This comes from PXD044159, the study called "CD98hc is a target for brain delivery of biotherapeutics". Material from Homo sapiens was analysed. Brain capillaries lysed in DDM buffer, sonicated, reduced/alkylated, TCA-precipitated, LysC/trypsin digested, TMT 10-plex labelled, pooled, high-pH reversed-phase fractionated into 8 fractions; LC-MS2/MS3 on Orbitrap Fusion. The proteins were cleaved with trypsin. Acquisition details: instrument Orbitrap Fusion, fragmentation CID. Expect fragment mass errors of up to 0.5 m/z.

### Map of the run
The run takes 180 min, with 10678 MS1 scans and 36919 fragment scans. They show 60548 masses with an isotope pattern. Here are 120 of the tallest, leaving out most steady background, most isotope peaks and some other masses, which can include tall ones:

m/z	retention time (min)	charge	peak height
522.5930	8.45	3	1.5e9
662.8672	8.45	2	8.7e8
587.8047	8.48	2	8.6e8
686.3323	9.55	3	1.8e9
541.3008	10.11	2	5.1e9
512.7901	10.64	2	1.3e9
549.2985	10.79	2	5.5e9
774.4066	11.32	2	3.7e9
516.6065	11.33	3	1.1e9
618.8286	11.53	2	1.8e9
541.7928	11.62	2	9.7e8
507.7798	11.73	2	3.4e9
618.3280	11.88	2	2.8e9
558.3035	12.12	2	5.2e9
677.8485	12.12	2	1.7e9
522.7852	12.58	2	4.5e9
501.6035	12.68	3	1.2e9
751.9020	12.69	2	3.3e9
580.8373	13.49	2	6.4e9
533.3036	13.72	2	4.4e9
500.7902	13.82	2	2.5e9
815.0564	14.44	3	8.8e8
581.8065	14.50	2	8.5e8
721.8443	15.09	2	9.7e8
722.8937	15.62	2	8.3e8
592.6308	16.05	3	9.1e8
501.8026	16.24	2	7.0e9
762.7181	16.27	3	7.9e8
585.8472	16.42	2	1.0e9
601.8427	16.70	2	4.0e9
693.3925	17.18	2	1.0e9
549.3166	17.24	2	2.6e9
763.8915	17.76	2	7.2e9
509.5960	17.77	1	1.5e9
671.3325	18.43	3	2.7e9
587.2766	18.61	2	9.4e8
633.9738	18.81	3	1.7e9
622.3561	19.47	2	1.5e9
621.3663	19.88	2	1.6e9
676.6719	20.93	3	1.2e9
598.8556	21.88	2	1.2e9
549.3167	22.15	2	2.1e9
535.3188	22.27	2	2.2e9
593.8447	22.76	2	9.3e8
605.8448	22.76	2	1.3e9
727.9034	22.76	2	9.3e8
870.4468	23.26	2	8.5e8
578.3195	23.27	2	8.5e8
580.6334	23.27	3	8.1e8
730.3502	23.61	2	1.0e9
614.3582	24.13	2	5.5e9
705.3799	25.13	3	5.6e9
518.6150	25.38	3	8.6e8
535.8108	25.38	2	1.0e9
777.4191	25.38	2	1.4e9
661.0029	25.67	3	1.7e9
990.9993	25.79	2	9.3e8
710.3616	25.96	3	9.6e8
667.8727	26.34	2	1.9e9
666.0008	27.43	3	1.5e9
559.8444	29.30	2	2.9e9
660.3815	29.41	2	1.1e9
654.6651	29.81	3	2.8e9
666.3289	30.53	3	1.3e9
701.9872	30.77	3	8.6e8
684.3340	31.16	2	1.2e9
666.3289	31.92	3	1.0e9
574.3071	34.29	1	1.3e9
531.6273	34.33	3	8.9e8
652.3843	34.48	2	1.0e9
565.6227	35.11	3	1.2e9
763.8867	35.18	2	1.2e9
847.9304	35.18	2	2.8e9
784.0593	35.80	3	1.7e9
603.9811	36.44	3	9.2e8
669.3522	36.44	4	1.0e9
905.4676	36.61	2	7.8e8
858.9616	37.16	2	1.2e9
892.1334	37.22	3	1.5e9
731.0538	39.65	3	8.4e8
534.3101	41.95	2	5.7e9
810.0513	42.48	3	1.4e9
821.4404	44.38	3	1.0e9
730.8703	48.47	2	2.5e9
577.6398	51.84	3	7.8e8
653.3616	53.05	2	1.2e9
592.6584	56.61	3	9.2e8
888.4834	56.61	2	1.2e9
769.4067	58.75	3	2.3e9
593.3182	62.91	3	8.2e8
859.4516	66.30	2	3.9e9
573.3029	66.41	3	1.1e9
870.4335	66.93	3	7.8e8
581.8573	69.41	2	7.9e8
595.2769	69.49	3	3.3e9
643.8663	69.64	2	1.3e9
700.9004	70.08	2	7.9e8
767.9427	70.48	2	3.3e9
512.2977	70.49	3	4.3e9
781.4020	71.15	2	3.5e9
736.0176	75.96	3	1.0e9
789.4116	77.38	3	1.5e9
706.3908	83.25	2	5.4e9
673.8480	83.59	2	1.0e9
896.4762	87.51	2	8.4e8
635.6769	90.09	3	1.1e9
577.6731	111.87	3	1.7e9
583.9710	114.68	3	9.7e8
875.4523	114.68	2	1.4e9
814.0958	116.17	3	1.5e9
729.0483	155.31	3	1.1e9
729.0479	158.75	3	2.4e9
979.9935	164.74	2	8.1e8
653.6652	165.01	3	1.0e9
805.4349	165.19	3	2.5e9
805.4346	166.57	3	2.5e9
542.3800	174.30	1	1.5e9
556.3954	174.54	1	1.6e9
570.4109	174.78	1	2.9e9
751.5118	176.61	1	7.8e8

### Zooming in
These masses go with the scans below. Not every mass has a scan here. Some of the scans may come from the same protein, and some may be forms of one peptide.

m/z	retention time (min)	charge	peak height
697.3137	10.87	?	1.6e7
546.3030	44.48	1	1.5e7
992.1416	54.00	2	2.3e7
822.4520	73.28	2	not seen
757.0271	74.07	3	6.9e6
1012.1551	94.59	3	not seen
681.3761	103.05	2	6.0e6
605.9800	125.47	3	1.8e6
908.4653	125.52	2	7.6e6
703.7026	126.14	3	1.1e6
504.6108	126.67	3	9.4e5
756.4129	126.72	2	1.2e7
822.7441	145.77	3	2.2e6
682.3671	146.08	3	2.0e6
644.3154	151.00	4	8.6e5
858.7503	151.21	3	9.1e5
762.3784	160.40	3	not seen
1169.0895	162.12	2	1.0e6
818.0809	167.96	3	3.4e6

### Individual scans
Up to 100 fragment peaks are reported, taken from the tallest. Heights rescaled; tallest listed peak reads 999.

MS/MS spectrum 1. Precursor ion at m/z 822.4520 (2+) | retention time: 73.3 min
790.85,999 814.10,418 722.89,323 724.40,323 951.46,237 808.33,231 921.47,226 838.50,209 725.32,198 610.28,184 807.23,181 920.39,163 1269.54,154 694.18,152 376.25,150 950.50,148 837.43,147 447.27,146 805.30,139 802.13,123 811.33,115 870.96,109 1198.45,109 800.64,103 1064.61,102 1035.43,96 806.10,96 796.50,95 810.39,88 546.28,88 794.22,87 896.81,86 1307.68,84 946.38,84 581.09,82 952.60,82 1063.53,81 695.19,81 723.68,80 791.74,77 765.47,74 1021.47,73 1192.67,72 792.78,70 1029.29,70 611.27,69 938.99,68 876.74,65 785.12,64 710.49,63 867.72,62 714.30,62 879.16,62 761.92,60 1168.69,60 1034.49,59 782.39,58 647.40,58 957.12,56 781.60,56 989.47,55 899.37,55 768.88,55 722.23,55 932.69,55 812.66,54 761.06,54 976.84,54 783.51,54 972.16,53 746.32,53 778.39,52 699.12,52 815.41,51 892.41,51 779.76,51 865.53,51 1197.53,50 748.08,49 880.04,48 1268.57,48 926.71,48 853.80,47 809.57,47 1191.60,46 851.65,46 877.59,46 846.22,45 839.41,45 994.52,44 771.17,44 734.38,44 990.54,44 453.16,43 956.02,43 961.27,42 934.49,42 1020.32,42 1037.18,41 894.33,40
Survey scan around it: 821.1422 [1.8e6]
Leading candidate: AEHDQLLLNYAK[TMT6plex]
Estimated confidence: 99%
Peak identities:
722.89 → y10^2
724.40 → y4
725.32 → y4 iso1
610.28 → y3
807.23 → b7
920.39 → b8
694.18 → b6
376.25 → y1
950.50 → y6
837.43 → y5
447.27 → y2
581.09 → b5
1063.53 → y7
695.19 → b6 iso1
611.27 → y3 iso1
1034.49 → b9
892.41 → a8
1197.53 → b10
1268.57 → b11
1191.60 → y8
453.16 → b4

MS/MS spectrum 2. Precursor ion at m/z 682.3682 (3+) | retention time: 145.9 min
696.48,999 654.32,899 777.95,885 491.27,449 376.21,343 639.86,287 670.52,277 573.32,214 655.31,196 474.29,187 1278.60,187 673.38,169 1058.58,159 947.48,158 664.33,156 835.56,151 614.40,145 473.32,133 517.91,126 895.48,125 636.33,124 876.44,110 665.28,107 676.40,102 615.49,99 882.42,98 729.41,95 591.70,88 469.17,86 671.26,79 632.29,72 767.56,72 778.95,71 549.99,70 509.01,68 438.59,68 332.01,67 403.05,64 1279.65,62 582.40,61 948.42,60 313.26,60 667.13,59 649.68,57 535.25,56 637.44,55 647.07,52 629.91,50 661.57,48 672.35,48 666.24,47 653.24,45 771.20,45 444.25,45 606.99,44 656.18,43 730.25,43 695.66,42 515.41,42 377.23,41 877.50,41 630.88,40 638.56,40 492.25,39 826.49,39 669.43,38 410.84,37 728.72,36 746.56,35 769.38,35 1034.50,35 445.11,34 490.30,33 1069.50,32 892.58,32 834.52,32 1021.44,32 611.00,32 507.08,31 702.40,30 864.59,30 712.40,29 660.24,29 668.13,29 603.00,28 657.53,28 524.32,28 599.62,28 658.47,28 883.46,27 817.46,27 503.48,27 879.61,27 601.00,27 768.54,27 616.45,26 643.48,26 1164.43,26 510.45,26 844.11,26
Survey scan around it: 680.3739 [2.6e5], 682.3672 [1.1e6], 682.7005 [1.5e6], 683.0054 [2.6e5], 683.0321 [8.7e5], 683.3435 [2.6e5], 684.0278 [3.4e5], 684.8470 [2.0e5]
Leading candidate: [TMT6plex]-TIAVDFASEDIYDK[TMT6plex]
Estimated confidence: 99%
Peak identities:
696.48 → b11^2
654.32 → y3
777.95 → b12^2
491.27 → y2
376.21 → y1
639.86 → b10^2
573.32 → b9-H2O^2
655.31 → y3 iso1
474.29 → b7^2 or y2-NH3
1278.60 → b10
947.48 → b7
835.56 → b13^2
614.40 → b4
473.32 → y2-H2O
517.91 → b8^2
636.33 → y3-H2O
876.44 → b6
676.40 → precursor-H2O^3
882.42 → y5
729.41 → b5
1279.65 → b10 iso1
948.42 → b7 iso1
637.44 → y3-H2O iso1
444.25 → b2
730.25 → b5 iso1
377.23 → y1 iso1
877.50 → b6 iso1
492.25 → y2 iso1
1034.50 → b8
883.46 → y5 iso1

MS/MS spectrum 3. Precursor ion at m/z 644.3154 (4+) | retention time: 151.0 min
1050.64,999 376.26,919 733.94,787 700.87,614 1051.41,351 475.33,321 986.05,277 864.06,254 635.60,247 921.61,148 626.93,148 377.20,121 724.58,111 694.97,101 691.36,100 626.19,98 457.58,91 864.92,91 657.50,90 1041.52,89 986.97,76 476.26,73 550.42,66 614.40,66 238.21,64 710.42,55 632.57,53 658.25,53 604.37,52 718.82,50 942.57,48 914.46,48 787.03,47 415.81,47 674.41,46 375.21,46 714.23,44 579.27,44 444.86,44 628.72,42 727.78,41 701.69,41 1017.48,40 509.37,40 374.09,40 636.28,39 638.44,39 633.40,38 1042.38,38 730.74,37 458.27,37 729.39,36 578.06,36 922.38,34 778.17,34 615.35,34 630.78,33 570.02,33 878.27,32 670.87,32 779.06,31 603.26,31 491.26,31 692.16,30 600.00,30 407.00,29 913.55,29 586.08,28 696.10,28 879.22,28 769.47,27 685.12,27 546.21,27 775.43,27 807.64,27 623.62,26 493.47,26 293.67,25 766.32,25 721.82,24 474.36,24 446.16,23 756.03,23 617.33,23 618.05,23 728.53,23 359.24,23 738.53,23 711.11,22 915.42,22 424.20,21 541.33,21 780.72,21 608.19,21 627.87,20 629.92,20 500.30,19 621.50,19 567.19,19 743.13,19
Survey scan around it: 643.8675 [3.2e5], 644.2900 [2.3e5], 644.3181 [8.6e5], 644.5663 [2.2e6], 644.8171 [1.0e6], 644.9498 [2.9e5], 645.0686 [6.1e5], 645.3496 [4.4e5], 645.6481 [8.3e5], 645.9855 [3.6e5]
Leading candidate: TDPHLC[Carbamidomethyl]DFLETHFLDEEVK[TMT6plex]
Estimated confidence: 99%
Peak identities:
1050.64 → b17^2
376.26 → y1
733.94 → b12^2 or b18^3
700.87 → b17^3
475.33 → y2
986.05 → b16^2
864.06 → b14^2
921.61 → b15^2
377.20 → y1 iso1
1041.52 → b17-H2O^2
476.26 → y2 iso1
604.37 → y3

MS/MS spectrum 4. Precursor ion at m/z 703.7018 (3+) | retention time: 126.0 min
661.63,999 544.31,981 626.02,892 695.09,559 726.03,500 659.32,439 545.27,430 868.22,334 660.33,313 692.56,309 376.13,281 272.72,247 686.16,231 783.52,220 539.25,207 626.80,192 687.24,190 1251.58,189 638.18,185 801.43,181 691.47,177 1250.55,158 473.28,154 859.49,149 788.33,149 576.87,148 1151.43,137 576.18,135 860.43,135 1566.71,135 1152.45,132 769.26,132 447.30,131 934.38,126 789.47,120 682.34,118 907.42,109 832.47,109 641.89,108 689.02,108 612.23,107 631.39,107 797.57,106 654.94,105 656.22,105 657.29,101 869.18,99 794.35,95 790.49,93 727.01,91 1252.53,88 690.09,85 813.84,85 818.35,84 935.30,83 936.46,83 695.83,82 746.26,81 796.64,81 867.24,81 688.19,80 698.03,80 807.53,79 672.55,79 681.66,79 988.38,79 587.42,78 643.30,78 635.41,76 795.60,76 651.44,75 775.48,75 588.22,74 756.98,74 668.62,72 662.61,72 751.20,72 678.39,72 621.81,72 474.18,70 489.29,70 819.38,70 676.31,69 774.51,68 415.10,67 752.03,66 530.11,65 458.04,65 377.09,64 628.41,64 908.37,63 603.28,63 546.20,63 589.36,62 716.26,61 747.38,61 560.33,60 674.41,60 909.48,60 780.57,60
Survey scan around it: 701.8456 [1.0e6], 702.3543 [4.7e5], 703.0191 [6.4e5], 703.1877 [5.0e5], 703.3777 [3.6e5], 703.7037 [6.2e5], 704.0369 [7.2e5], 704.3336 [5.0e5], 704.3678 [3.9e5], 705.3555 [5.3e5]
Leading candidate: [TMT6plex]-NTWYIDEVAEDPAK[TMT6plex]
Estimated confidence: 99%
Peak identities:
661.63 → b9^2
544.31 → y3
626.02 → b8^2
726.03 → b10^2
659.32 → y4
545.27 → y3 iso1
376.13 → y1
272.72 → y3^2
783.52 → b11^2
1250.55 → b8
859.49 → y6
788.33 → y5
1151.43 → b7
576.18 → b7^2
447.30 → y2
907.42 → b5
631.39 → b3
794.35 → b4
867.24 → b13^2
377.09 → y1 iso1
908.37 → b5 iso1
603.28 → a3

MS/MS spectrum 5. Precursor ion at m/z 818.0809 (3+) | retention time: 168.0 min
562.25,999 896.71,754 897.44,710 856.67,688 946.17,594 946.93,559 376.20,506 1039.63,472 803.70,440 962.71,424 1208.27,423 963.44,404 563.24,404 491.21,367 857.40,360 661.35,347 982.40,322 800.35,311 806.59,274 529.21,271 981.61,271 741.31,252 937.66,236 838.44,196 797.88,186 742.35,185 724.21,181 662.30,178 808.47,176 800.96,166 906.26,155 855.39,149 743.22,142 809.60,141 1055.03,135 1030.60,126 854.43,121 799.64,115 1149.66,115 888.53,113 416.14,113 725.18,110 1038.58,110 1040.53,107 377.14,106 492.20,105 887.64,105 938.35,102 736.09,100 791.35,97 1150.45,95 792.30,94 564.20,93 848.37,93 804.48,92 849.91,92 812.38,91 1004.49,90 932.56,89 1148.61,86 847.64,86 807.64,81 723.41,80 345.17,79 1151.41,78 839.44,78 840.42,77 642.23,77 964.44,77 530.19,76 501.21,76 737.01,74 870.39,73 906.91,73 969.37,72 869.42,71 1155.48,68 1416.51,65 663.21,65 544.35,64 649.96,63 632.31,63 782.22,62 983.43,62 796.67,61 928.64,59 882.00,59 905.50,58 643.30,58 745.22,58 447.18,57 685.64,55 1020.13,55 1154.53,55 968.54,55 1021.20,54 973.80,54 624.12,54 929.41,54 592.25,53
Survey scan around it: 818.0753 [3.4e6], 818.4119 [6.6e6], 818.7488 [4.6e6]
Leading candidate: EENGVLVLNDANFDNFVADK[TMT6plex]
Estimated confidence: 99%
Peak identities:
562.25 → y3
896.71 → b16^2
856.67 → y13^2
946.17 → b17^2
376.20 → y1
962.71 → y15^2
563.24 → y3 iso1
491.21 → y2
661.35 → y4
800.35 → y12^2
529.21 → b5
981.61 → b18^2
741.31 → b7
662.30 → y4 iso1
808.47 → y5
906.26 → y14^2
854.43 → b8
377.14 → y1 iso1
492.20 → y2 iso1
812.38 → precursor-H2O^3
345.17 → a3
642.23 → b6
530.19 → b5 iso1
501.21 → a5
544.35 → y3-H2O
649.96 → y9^2
905.50 → y6-NH3
1154.53 → b11
968.54 → b9

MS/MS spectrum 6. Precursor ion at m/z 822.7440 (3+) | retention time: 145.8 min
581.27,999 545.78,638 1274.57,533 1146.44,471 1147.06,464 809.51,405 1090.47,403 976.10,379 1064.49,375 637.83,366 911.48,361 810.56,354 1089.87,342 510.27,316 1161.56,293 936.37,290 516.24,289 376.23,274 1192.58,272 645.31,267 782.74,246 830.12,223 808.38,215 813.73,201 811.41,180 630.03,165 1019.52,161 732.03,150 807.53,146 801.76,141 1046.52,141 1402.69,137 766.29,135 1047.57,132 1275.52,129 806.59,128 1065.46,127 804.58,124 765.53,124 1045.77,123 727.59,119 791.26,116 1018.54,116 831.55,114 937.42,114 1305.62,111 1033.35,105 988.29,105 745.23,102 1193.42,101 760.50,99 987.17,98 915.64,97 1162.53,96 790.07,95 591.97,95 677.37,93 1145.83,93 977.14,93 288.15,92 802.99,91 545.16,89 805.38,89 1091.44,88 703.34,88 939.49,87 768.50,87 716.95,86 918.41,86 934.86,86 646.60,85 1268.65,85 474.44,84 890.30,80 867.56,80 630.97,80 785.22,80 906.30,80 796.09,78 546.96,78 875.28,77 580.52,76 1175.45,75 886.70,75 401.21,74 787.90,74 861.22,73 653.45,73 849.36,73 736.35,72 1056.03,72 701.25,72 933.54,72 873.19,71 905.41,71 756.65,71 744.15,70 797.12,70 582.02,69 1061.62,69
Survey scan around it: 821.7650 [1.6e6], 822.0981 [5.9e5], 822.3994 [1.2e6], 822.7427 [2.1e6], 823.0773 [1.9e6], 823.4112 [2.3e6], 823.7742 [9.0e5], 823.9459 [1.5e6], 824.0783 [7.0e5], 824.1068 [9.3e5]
Leading candidate: [TMT6plex]-DSC[Carbamidomethyl]VQEAAALQQQYEDILR
Estimated confidence: 99%
Peak identities:
581.27 → b9^2
545.78 → b8^2
1274.57 → b10
1146.44 → b18^2
1090.47 → b8
976.10 → b15^2
1064.49 → y8
637.83 → b10^2
911.48 → b14^2
1089.87 → b17^2
510.27 → b7^2
1161.56 → b9
936.37 → y7
516.24 → y4
1192.58 → y9
645.31 → y5
830.12 → b13^2
808.38 → y6
1019.52 → b7
1046.52 → y8-H2O
1402.69 → b11
766.29 → b12^2
1275.52 → b10 iso1
1065.46 → y8 iso1
937.42 → y7 iso1
1305.62 → y10
1033.35 → b16^2
1193.42 → y9 iso1
1162.53 → b9 iso1
288.15 → y2
1091.44 → b8 iso1
918.41 → y7-H2O
401.21 → y3
653.45 → y10^2
1061.62 → y18^2

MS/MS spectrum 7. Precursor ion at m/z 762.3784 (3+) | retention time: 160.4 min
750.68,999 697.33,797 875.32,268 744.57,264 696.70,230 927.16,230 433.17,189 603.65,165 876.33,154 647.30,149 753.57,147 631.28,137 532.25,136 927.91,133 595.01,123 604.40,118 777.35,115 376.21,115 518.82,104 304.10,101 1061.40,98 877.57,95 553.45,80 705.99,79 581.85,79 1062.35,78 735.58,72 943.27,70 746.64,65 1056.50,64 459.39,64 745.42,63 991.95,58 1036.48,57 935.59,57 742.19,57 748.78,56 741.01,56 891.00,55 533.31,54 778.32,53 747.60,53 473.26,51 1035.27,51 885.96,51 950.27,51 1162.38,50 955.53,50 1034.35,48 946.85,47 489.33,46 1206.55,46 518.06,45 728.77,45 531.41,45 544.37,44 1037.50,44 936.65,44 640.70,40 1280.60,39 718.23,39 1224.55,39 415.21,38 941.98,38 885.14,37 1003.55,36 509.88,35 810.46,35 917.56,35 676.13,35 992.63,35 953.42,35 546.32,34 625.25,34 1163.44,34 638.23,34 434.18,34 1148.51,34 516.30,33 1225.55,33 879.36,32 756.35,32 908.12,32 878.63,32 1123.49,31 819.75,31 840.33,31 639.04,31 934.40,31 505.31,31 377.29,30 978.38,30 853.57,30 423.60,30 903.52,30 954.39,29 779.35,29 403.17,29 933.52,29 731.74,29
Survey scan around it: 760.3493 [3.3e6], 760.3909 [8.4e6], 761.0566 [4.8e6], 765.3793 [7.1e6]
Leading candidate: [TMT6plex]-LYDGVSATSTWLDDVEER
Estimated confidence: 99%
Peak identities:
697.33 → b11-H2O^2
875.32 → y7
927.16 → b15^2
433.17 → y3
876.33 → y7 iso1
647.30 → y5
753.57 → b12-H2O^2
532.25 → y4
777.35 → b5
518.82 → b8^2
304.10 → y2
1061.40 → y8
1062.35 → y8 iso1
1036.48 → b8
533.31 → y4 iso1
778.32 → b5 iso1
1037.50 → b8 iso1
1224.55 → b10
625.25 → y10^2
434.18 → y3 iso1
1225.55 → b10 iso1
1123.49 → b9

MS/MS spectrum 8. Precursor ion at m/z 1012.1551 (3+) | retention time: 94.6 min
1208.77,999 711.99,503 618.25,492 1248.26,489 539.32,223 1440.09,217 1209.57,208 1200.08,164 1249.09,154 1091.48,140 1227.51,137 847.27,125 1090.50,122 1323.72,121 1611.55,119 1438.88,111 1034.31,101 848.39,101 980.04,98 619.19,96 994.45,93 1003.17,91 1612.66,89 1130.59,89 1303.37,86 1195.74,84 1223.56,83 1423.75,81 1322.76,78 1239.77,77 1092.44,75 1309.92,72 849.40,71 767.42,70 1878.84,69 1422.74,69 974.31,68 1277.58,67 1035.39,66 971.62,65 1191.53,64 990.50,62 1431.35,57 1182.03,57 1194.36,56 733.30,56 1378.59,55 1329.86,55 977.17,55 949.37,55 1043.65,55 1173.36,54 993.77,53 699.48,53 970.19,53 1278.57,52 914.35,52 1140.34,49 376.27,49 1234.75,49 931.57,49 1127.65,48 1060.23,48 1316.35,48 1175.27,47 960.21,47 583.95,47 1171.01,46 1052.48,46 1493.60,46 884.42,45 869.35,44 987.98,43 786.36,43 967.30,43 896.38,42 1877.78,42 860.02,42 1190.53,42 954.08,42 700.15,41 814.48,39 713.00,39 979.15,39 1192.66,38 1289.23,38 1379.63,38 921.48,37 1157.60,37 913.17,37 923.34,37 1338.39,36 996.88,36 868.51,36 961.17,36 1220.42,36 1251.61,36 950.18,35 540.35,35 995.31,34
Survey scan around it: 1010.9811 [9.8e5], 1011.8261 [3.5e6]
Leading candidate: [TMT6plex]-GESDPAYQQYQDAANNLREDYK[TMT6plex] isolated at M+1
Estimated confidence: 40%
Other candidates: [TMT6plex]-GESDPAYQQYQ[Deamidated]DAANNLREDYK[TMT6plex] [15%]; [TMT6plex]-GESDPAYQ[Deamidated]QYQDAANNLREDYK[TMT6plex] [15%]; [TMT6plex]-GESDPAYQQ[Deamidated]YQDAANNLREDYK[TMT6plex] [10%]
Peak identities for the leading candidate:
1208.77 → y18^2
711.99 → y10^2
618.25 → b4
1248.26 → b20^2
539.32 → y2
1200.08 → y18-NH3^2 or y18-H2O^2
1611.55 → b12
619.19 → b4 iso1
1612.66 → b12 iso1
1422.74 → y10
949.37 → b7
376.27 → y1
1052.48 → y6
786.36 → b6
1190.53 → b19^2
979.15 → y14^2
950.18 → b7 iso1
540.35 → y2 iso1

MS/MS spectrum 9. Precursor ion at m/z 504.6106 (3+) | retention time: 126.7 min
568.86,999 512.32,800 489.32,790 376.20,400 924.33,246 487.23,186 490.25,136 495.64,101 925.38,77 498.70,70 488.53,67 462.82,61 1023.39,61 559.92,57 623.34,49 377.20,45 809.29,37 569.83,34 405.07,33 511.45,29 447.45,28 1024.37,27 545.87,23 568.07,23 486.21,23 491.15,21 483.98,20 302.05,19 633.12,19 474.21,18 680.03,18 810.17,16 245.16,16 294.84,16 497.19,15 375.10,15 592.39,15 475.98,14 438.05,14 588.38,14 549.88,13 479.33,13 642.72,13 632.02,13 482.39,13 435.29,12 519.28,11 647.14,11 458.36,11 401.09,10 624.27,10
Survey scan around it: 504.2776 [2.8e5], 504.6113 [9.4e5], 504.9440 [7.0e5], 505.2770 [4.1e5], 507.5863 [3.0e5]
Leading candidate: [TMT6plex]-DMFGEDVLK[TMT6plex]
Estimated confidence: 99%
Peak identities:
568.86 → b8^2
512.32 → b7^2
489.32 → y2
376.20 → y1
924.33 → b6
490.25 → y2 iso1
925.38 → b6 iso1
498.70 → precursor-H2O^3
462.82 → b6^2
1023.39 → b7
559.92 → b8-H2O^2
623.34 → b3
377.20 → y1 iso1
809.29 → b5
405.07 → b5^2
1024.37 → b7 iso1
810.17 → b5 iso1
624.27 → b3 iso1

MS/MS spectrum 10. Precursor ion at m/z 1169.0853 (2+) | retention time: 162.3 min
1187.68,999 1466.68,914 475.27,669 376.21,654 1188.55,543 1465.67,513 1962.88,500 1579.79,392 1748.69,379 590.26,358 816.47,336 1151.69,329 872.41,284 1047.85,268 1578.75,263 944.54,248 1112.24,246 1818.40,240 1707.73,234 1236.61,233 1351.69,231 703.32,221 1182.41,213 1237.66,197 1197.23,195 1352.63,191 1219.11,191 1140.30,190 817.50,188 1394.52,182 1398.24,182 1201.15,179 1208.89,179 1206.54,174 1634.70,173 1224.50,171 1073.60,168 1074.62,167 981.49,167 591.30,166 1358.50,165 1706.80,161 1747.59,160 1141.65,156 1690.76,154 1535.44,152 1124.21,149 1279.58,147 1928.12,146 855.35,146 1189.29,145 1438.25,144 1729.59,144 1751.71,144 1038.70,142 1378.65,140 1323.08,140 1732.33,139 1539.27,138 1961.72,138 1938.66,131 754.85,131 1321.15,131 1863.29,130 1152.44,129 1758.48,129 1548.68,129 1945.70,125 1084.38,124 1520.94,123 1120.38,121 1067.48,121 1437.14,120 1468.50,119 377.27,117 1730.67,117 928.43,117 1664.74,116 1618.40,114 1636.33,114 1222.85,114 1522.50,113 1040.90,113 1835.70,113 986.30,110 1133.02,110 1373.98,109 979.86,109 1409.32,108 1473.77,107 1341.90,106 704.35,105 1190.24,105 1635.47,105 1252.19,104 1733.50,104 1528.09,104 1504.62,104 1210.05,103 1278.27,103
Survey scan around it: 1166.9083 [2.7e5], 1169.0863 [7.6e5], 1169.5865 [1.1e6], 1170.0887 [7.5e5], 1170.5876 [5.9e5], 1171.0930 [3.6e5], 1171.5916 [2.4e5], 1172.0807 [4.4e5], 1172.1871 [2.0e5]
Leading candidate: DQMQQQLNDYEQLLDVK[TMT6plex]
Estimated confidence: 99%
Peak identities:
475.27 → y2
376.21 → y1
1465.67 → y10
1962.88 → y14
590.26 → y3
816.47 → y5
872.41 → b7
1578.75 → y11
944.54 → y6
1236.61 → y8
1351.69 → y9
703.32 → y4
1237.66 → y8 iso1
1352.63 → y9 iso1
817.50 → y5 iso1
1634.70 → b13
1073.60 → y7
591.30 → y3 iso1
1706.80 → y12
1747.59 → b14
855.35 → b7-NH3
1961.72 → b16
1084.38 → b9-NH3
377.27 → y1 iso1
986.30 → b8
704.35 → y4 iso1
1504.62 → b12-NH3

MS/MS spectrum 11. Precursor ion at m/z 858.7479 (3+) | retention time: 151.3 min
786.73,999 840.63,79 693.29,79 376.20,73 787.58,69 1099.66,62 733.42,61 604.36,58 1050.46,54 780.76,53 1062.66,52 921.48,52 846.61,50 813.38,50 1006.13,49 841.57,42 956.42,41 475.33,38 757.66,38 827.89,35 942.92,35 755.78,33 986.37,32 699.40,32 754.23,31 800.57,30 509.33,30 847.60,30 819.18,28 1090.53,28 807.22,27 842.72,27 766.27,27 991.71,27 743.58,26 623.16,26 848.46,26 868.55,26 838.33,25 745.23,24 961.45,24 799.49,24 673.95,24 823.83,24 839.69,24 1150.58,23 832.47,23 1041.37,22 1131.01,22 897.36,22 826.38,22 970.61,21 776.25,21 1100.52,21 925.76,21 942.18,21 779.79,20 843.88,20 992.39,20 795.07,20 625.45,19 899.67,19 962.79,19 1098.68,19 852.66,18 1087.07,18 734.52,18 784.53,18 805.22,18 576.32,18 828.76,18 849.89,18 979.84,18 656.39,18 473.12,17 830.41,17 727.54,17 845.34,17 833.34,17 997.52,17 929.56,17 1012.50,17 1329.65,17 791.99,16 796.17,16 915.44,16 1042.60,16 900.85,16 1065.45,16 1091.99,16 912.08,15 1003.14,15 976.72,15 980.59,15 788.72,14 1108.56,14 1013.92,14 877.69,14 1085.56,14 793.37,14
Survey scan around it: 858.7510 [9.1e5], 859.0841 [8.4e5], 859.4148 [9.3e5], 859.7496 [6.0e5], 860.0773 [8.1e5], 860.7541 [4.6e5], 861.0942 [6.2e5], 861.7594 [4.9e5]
Same neutral mass as scan 3, in a different charge state and at about the same time. Recurring here: scan 3's b15^2, b17^2, y1, y2 and y3.
Leading candidate: TDPHLC[Carbamidomethyl]DFLETHFLDEEVK[TMT6plex]
Estimated confidence: 99%
Peak identities:
786.73 → y17^3
376.20 → y1
733.42 → y4
604.36 → y3
1050.46 → b17^2
1062.66 → y15^2
921.48 → b15^2
1006.13 → y14^2
475.33 → y2
986.37 → b8
1090.53 → y7-H2O
868.55 → y12^2
961.45 → y6
673.95 → y9^2
1131.01 → y16^2
795.07 → y11^2
734.52 → y4 iso1

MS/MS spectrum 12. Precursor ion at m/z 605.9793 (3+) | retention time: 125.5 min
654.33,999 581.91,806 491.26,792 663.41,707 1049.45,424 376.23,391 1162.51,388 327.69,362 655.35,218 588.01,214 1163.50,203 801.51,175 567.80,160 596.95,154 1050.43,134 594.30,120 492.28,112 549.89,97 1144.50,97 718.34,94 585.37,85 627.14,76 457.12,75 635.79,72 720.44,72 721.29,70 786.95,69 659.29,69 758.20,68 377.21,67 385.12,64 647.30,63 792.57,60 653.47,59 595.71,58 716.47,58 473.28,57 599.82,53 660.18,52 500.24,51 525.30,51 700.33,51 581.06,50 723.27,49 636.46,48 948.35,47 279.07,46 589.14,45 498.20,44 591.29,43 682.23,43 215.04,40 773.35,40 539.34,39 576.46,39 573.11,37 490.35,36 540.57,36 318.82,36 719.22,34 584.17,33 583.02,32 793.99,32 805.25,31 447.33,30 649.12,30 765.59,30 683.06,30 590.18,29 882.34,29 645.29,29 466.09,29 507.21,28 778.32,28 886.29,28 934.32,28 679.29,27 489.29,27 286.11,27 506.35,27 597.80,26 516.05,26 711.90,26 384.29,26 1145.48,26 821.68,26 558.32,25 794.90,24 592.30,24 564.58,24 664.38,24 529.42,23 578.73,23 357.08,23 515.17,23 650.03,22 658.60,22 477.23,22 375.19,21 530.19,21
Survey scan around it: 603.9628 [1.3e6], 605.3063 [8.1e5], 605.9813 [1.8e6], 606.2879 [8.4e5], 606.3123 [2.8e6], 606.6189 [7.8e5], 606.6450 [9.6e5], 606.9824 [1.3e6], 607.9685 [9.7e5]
Compared with scan 2, the neutral mass is about 229.17 Da lighter. Recurring here: scan 2's y1, y2 and y3. Shifted by that mass: scan 2's b2 to 215.04, b4 to 385.12, b5 to 500.24, b6 to 647.30, b7 to 718.34.
Leading candidate: TIAVDFASEDIYDK[TMT6plex]
Estimated confidence: 99%
Peak identities:
654.33 → y3
581.91 → b11^2
491.26 → y2
663.41 → b12^2
1049.45 → b10
376.23 → y1
1162.51 → b11
327.69 → y3^2
655.35 → y3 iso1
1163.50 → b11 iso1
801.51 → y12^2
1050.43 → b10 iso1
492.28 → y2 iso1
549.89 → y7^2
1144.50 → b11-H2O
718.34 → b7
585.37 → y8^2
377.21 → y1 iso1
385.12 → b4
647.30 → b6
473.28 → y2-H2O
500.24 → b5
215.04 → b2
719.22 → b7 iso1
934.32 → b9
286.11 → b3
1145.48 → b11-H2O iso1

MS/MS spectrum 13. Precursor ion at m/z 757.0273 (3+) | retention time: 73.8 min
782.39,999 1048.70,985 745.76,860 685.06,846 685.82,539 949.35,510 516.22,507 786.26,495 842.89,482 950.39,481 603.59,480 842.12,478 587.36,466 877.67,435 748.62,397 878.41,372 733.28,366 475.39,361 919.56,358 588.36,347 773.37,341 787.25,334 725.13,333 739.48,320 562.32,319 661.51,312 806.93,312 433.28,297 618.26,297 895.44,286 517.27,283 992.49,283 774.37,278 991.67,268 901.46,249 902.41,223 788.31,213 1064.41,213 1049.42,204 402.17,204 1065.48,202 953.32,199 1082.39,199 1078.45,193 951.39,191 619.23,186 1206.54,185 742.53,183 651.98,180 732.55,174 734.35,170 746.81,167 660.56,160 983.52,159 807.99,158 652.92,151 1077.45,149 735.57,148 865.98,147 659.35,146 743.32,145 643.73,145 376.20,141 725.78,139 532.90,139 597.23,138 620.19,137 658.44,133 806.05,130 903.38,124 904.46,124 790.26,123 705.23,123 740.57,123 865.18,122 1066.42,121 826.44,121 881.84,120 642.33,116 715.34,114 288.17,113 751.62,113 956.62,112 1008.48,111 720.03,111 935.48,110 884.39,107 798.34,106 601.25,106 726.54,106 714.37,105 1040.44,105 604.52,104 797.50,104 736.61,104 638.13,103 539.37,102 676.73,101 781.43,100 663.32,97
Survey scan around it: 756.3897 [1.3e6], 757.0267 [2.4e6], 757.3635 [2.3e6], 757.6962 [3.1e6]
Leading candidate: [TMT6plex]-GESDPAYQQYQDAANNLR
Estimated confidence: 99%
Peak identities:
685.06 → b10^2
949.35 → b7
516.22 → y4
786.26 → b6
603.59 → b9^2
842.12 → b13^2
587.36 → y5
877.67 → b14^2
748.62 → b11^2
773.37 → y7
618.26 → b4
991.67 → b16^2 or y17^2
901.46 → y8
1064.41 → y9
1049.42 → a8
402.17 → y3
742.53 → y12^2
1077.45 → b8
532.90 → y9^2
597.23 → y10^2
658.44 → y6
826.44 → y14^2
715.34 → b5
288.17 → y2
884.39 → y8-NH3 or y15^2

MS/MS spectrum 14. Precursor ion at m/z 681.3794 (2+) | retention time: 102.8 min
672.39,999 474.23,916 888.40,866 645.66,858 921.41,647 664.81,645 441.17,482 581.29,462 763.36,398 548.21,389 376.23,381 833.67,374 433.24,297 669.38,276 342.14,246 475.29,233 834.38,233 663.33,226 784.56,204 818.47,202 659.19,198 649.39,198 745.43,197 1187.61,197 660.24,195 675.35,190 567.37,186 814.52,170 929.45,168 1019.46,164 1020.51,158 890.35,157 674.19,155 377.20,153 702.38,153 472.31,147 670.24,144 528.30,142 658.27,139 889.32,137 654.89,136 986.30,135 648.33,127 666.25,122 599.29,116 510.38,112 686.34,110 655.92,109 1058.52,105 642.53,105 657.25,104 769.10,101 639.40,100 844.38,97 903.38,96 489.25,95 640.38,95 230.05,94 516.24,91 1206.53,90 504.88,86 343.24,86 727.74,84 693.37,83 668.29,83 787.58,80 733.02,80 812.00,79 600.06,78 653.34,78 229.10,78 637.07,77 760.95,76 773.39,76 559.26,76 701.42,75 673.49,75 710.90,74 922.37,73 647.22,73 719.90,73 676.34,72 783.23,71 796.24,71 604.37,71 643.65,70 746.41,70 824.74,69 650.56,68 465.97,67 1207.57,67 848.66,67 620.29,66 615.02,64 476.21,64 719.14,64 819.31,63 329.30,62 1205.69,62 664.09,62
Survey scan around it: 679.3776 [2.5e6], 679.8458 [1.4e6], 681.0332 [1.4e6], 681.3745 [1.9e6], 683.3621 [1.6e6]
Leading candidate: [TMT6plex]-LESTLDGLER
Estimated confidence: 99%
Peak identities:
672.39 → precursor-H2O^2
474.23 → y4
888.40 → b6
475.29 → y4 iso1
1187.61 → b9
1019.46 → y9
890.35 → y8
702.38 → y6
472.31 → b2
889.32 → b6 iso1
510.38 → y9^2
1058.52 → b8
773.39 → b5
559.26 → b3

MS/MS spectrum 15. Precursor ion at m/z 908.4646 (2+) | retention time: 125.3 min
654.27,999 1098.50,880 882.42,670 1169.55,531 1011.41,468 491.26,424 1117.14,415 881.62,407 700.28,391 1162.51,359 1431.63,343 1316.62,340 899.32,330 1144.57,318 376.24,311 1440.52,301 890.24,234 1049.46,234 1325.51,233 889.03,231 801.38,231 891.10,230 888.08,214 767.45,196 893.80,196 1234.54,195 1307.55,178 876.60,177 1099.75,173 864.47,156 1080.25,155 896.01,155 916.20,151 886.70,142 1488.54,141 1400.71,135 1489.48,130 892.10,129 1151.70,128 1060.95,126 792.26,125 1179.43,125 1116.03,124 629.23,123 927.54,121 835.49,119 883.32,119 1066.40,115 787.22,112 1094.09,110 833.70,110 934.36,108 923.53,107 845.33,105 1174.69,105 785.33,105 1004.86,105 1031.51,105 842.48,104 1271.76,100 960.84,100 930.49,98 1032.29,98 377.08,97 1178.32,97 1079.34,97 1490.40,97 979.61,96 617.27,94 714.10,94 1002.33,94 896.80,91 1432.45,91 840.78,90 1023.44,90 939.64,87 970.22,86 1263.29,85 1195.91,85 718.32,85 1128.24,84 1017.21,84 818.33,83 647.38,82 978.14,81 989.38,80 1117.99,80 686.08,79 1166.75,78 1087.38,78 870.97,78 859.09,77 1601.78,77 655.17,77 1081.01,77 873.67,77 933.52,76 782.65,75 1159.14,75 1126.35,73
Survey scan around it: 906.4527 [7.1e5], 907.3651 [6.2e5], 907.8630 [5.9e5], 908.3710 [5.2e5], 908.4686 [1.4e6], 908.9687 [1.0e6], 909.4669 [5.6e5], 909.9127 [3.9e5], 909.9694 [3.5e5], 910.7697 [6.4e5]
The same neutral mass as scan 12, in a different charge state and at about the same time. The peaks in common include that scan's b7, b9, b10, b11, y1, y2, y3 and y12^2.
Leading candidate: TIAVDFASEDIYDK[TMT6plex]
Estimated confidence: 99%
Peak identities:
654.27 → y3
1098.50 → y7
882.42 → y5
1169.55 → y8
1011.41 → y6
491.26 → y2
700.28 → b7-H2O
1162.51 → b11
1431.63 → y10
1316.62 → y9
899.32 → precursor-H2O^2
1144.57 → b11-H2O
376.24 → y1
1440.52 → b13
1049.46 → b10
1325.51 → b12
801.38 → y12^2
767.45 → y4
1307.55 → b12-H2O
629.23 → b6-H2O
883.32 → y5 iso1
934.36 → b9
1031.51 → b10-H2O
377.08 → y1 iso1
1432.45 → y10 iso1
718.32 → b7
647.38 → b6
1601.78 → y12
655.17 → y3 iso1

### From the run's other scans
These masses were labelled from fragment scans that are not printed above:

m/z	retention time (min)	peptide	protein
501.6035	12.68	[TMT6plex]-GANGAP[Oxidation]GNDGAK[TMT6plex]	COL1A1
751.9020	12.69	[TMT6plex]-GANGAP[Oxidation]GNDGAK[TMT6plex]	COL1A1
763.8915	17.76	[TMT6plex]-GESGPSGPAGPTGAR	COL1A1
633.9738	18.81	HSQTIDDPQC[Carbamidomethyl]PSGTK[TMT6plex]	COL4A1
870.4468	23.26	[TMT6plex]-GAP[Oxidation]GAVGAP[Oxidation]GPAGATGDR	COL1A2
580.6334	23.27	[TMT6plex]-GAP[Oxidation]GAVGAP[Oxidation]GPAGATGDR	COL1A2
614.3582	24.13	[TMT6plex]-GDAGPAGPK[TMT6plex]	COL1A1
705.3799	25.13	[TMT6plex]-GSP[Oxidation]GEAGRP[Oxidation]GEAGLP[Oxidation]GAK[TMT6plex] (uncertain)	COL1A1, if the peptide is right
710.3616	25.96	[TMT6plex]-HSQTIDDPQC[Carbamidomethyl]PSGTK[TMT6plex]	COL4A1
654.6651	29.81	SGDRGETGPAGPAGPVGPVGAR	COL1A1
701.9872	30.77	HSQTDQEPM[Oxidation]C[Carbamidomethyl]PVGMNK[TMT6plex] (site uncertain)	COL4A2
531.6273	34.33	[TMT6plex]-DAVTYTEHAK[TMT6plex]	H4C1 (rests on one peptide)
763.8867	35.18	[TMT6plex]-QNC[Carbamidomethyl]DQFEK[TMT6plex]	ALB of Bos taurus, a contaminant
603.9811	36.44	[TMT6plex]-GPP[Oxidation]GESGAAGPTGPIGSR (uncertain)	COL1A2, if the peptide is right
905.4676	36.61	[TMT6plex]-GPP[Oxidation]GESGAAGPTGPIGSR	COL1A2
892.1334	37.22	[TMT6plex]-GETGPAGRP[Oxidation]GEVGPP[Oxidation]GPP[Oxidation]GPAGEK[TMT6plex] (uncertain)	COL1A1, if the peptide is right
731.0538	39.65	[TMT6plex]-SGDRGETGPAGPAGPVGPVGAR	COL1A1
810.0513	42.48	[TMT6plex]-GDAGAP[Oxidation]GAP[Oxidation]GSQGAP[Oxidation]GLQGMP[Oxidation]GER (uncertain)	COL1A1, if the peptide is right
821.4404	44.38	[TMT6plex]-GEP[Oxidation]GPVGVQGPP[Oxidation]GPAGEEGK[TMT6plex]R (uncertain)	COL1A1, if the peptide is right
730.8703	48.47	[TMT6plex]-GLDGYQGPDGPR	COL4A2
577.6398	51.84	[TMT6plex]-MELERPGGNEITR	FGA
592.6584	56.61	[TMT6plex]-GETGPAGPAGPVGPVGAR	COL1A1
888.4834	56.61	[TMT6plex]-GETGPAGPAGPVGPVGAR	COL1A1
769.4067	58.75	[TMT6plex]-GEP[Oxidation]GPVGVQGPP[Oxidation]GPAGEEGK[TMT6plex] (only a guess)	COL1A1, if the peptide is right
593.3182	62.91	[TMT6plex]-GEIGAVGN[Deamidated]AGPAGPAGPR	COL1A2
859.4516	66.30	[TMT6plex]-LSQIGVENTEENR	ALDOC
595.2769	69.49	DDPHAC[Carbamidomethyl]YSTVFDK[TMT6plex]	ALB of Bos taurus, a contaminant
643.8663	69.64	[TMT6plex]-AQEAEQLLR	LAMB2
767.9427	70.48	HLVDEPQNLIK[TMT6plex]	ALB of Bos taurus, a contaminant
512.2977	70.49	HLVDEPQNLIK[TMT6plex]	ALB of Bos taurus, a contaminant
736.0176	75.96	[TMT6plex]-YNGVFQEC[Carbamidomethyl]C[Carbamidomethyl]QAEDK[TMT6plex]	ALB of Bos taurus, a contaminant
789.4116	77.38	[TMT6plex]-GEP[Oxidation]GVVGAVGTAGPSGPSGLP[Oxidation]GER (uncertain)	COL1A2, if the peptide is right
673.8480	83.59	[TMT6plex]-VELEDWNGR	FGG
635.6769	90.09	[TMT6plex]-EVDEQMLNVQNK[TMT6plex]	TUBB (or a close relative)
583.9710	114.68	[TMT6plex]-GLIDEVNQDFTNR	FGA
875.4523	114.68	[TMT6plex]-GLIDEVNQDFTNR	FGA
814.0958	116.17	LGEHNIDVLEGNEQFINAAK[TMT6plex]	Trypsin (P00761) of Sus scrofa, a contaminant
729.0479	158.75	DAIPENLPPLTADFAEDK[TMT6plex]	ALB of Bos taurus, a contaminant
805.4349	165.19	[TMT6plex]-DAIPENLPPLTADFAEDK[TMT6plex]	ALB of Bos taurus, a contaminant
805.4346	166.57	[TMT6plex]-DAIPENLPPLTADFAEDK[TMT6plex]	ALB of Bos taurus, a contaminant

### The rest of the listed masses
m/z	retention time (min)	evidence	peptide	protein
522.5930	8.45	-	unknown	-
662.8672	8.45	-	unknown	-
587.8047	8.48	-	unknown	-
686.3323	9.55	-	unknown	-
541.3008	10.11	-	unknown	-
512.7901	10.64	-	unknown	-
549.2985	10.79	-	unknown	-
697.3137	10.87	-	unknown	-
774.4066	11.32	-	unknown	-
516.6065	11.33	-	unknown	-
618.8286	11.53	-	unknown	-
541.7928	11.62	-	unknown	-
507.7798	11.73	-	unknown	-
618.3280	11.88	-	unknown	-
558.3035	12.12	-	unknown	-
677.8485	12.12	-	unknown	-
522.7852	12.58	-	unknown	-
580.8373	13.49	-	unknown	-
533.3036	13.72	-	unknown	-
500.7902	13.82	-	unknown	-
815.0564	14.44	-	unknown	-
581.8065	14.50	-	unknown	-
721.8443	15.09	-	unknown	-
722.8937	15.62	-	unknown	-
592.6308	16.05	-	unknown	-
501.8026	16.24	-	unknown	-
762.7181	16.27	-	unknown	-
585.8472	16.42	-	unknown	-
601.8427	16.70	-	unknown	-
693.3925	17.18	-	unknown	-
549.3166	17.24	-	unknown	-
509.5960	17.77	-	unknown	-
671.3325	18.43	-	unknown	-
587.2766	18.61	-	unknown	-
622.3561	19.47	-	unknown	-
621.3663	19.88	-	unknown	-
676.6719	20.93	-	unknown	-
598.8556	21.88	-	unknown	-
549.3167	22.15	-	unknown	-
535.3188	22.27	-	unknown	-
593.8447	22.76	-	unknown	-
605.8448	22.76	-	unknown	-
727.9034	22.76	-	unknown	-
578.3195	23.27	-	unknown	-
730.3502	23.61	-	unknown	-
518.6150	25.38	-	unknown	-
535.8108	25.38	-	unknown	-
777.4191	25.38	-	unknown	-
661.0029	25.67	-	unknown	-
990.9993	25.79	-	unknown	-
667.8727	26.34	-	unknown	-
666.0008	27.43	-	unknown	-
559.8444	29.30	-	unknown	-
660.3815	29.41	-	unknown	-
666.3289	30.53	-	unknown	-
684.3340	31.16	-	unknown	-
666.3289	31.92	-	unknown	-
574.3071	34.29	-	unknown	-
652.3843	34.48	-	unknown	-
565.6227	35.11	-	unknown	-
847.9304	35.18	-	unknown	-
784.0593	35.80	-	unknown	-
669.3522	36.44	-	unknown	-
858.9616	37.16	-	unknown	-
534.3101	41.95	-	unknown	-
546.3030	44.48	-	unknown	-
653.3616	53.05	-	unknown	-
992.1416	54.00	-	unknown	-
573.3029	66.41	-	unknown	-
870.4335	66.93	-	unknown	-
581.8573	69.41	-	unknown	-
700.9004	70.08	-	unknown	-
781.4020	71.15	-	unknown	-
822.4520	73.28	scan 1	AEHDQLLLNYAK[TMT6plex]	LMNB1
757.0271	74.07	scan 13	[TMT6plex]-GESDPAYQQYQDAANNLR	PDIA4
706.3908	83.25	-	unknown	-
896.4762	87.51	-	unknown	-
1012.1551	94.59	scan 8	[TMT6plex]-GESDPAYQQYQDAANNLREDYK[TMT6plex] isolated at M+1 (only a guess)	PDIA4, if the peptide is right
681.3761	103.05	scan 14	[TMT6plex]-LESTLDGLER	SYNE1
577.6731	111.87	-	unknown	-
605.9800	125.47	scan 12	TIAVDFASEDIYDK[TMT6plex]	HSD17B12
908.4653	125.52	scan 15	TIAVDFASEDIYDK[TMT6plex]	HSD17B12
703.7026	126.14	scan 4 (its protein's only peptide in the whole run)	[TMT6plex]-NTWYIDEVAEDPAK[TMT6plex]	CYLD (rests on one peptide)
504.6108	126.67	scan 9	[TMT6plex]-DMFGEDVLK[TMT6plex]	GIMAP1
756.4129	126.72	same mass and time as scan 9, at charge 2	[TMT6plex]-DMFGEDVLK[TMT6plex]	GIMAP1
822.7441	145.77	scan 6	[TMT6plex]-DSC[Carbamidomethyl]VQEAAALQQQYEDILR	SYNE1
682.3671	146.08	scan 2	[TMT6plex]-TIAVDFASEDIYDK[TMT6plex]	HSD17B12
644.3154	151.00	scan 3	TDPHLC[Carbamidomethyl]DFLETHFLDEEVK[TMT6plex]	FTL
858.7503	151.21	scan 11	TDPHLC[Carbamidomethyl]DFLETHFLDEEVK[TMT6plex]	FTL
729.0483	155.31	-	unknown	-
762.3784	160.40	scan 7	[TMT6plex]-LYDGVSATSTWLDDVEER	SYNE1
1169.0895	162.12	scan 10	DQMQQQLNDYEQLLDVK[TMT6plex]	LMNB1
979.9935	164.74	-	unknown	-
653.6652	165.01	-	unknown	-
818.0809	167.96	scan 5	EENGVLVLNDANFDNFVADK[TMT6plex]	PDIA4
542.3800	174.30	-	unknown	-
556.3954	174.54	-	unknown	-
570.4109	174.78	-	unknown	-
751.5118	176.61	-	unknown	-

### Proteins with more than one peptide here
- Scans 1 and 10: 2 peptides of Lamin-B1 (LMNB1, P20700). These scans cover residues 112-123 and 351-367 of its 586 residues.
- Scans 5 and 13: 2 peptides of Protein disulfide-isomerase A4 (PDIA4, P13667). These scans cover residues 60-79 and 314-331 of its 645 residues. Scan 8 may belong here too.
- Scans 6, 7 and 14: 3 peptides of Nesprin-1 (SYNE1, Q8NF91). These scans cover residues 1317-1326, 1623-1641 and 6383-6400 of its 8797 residues.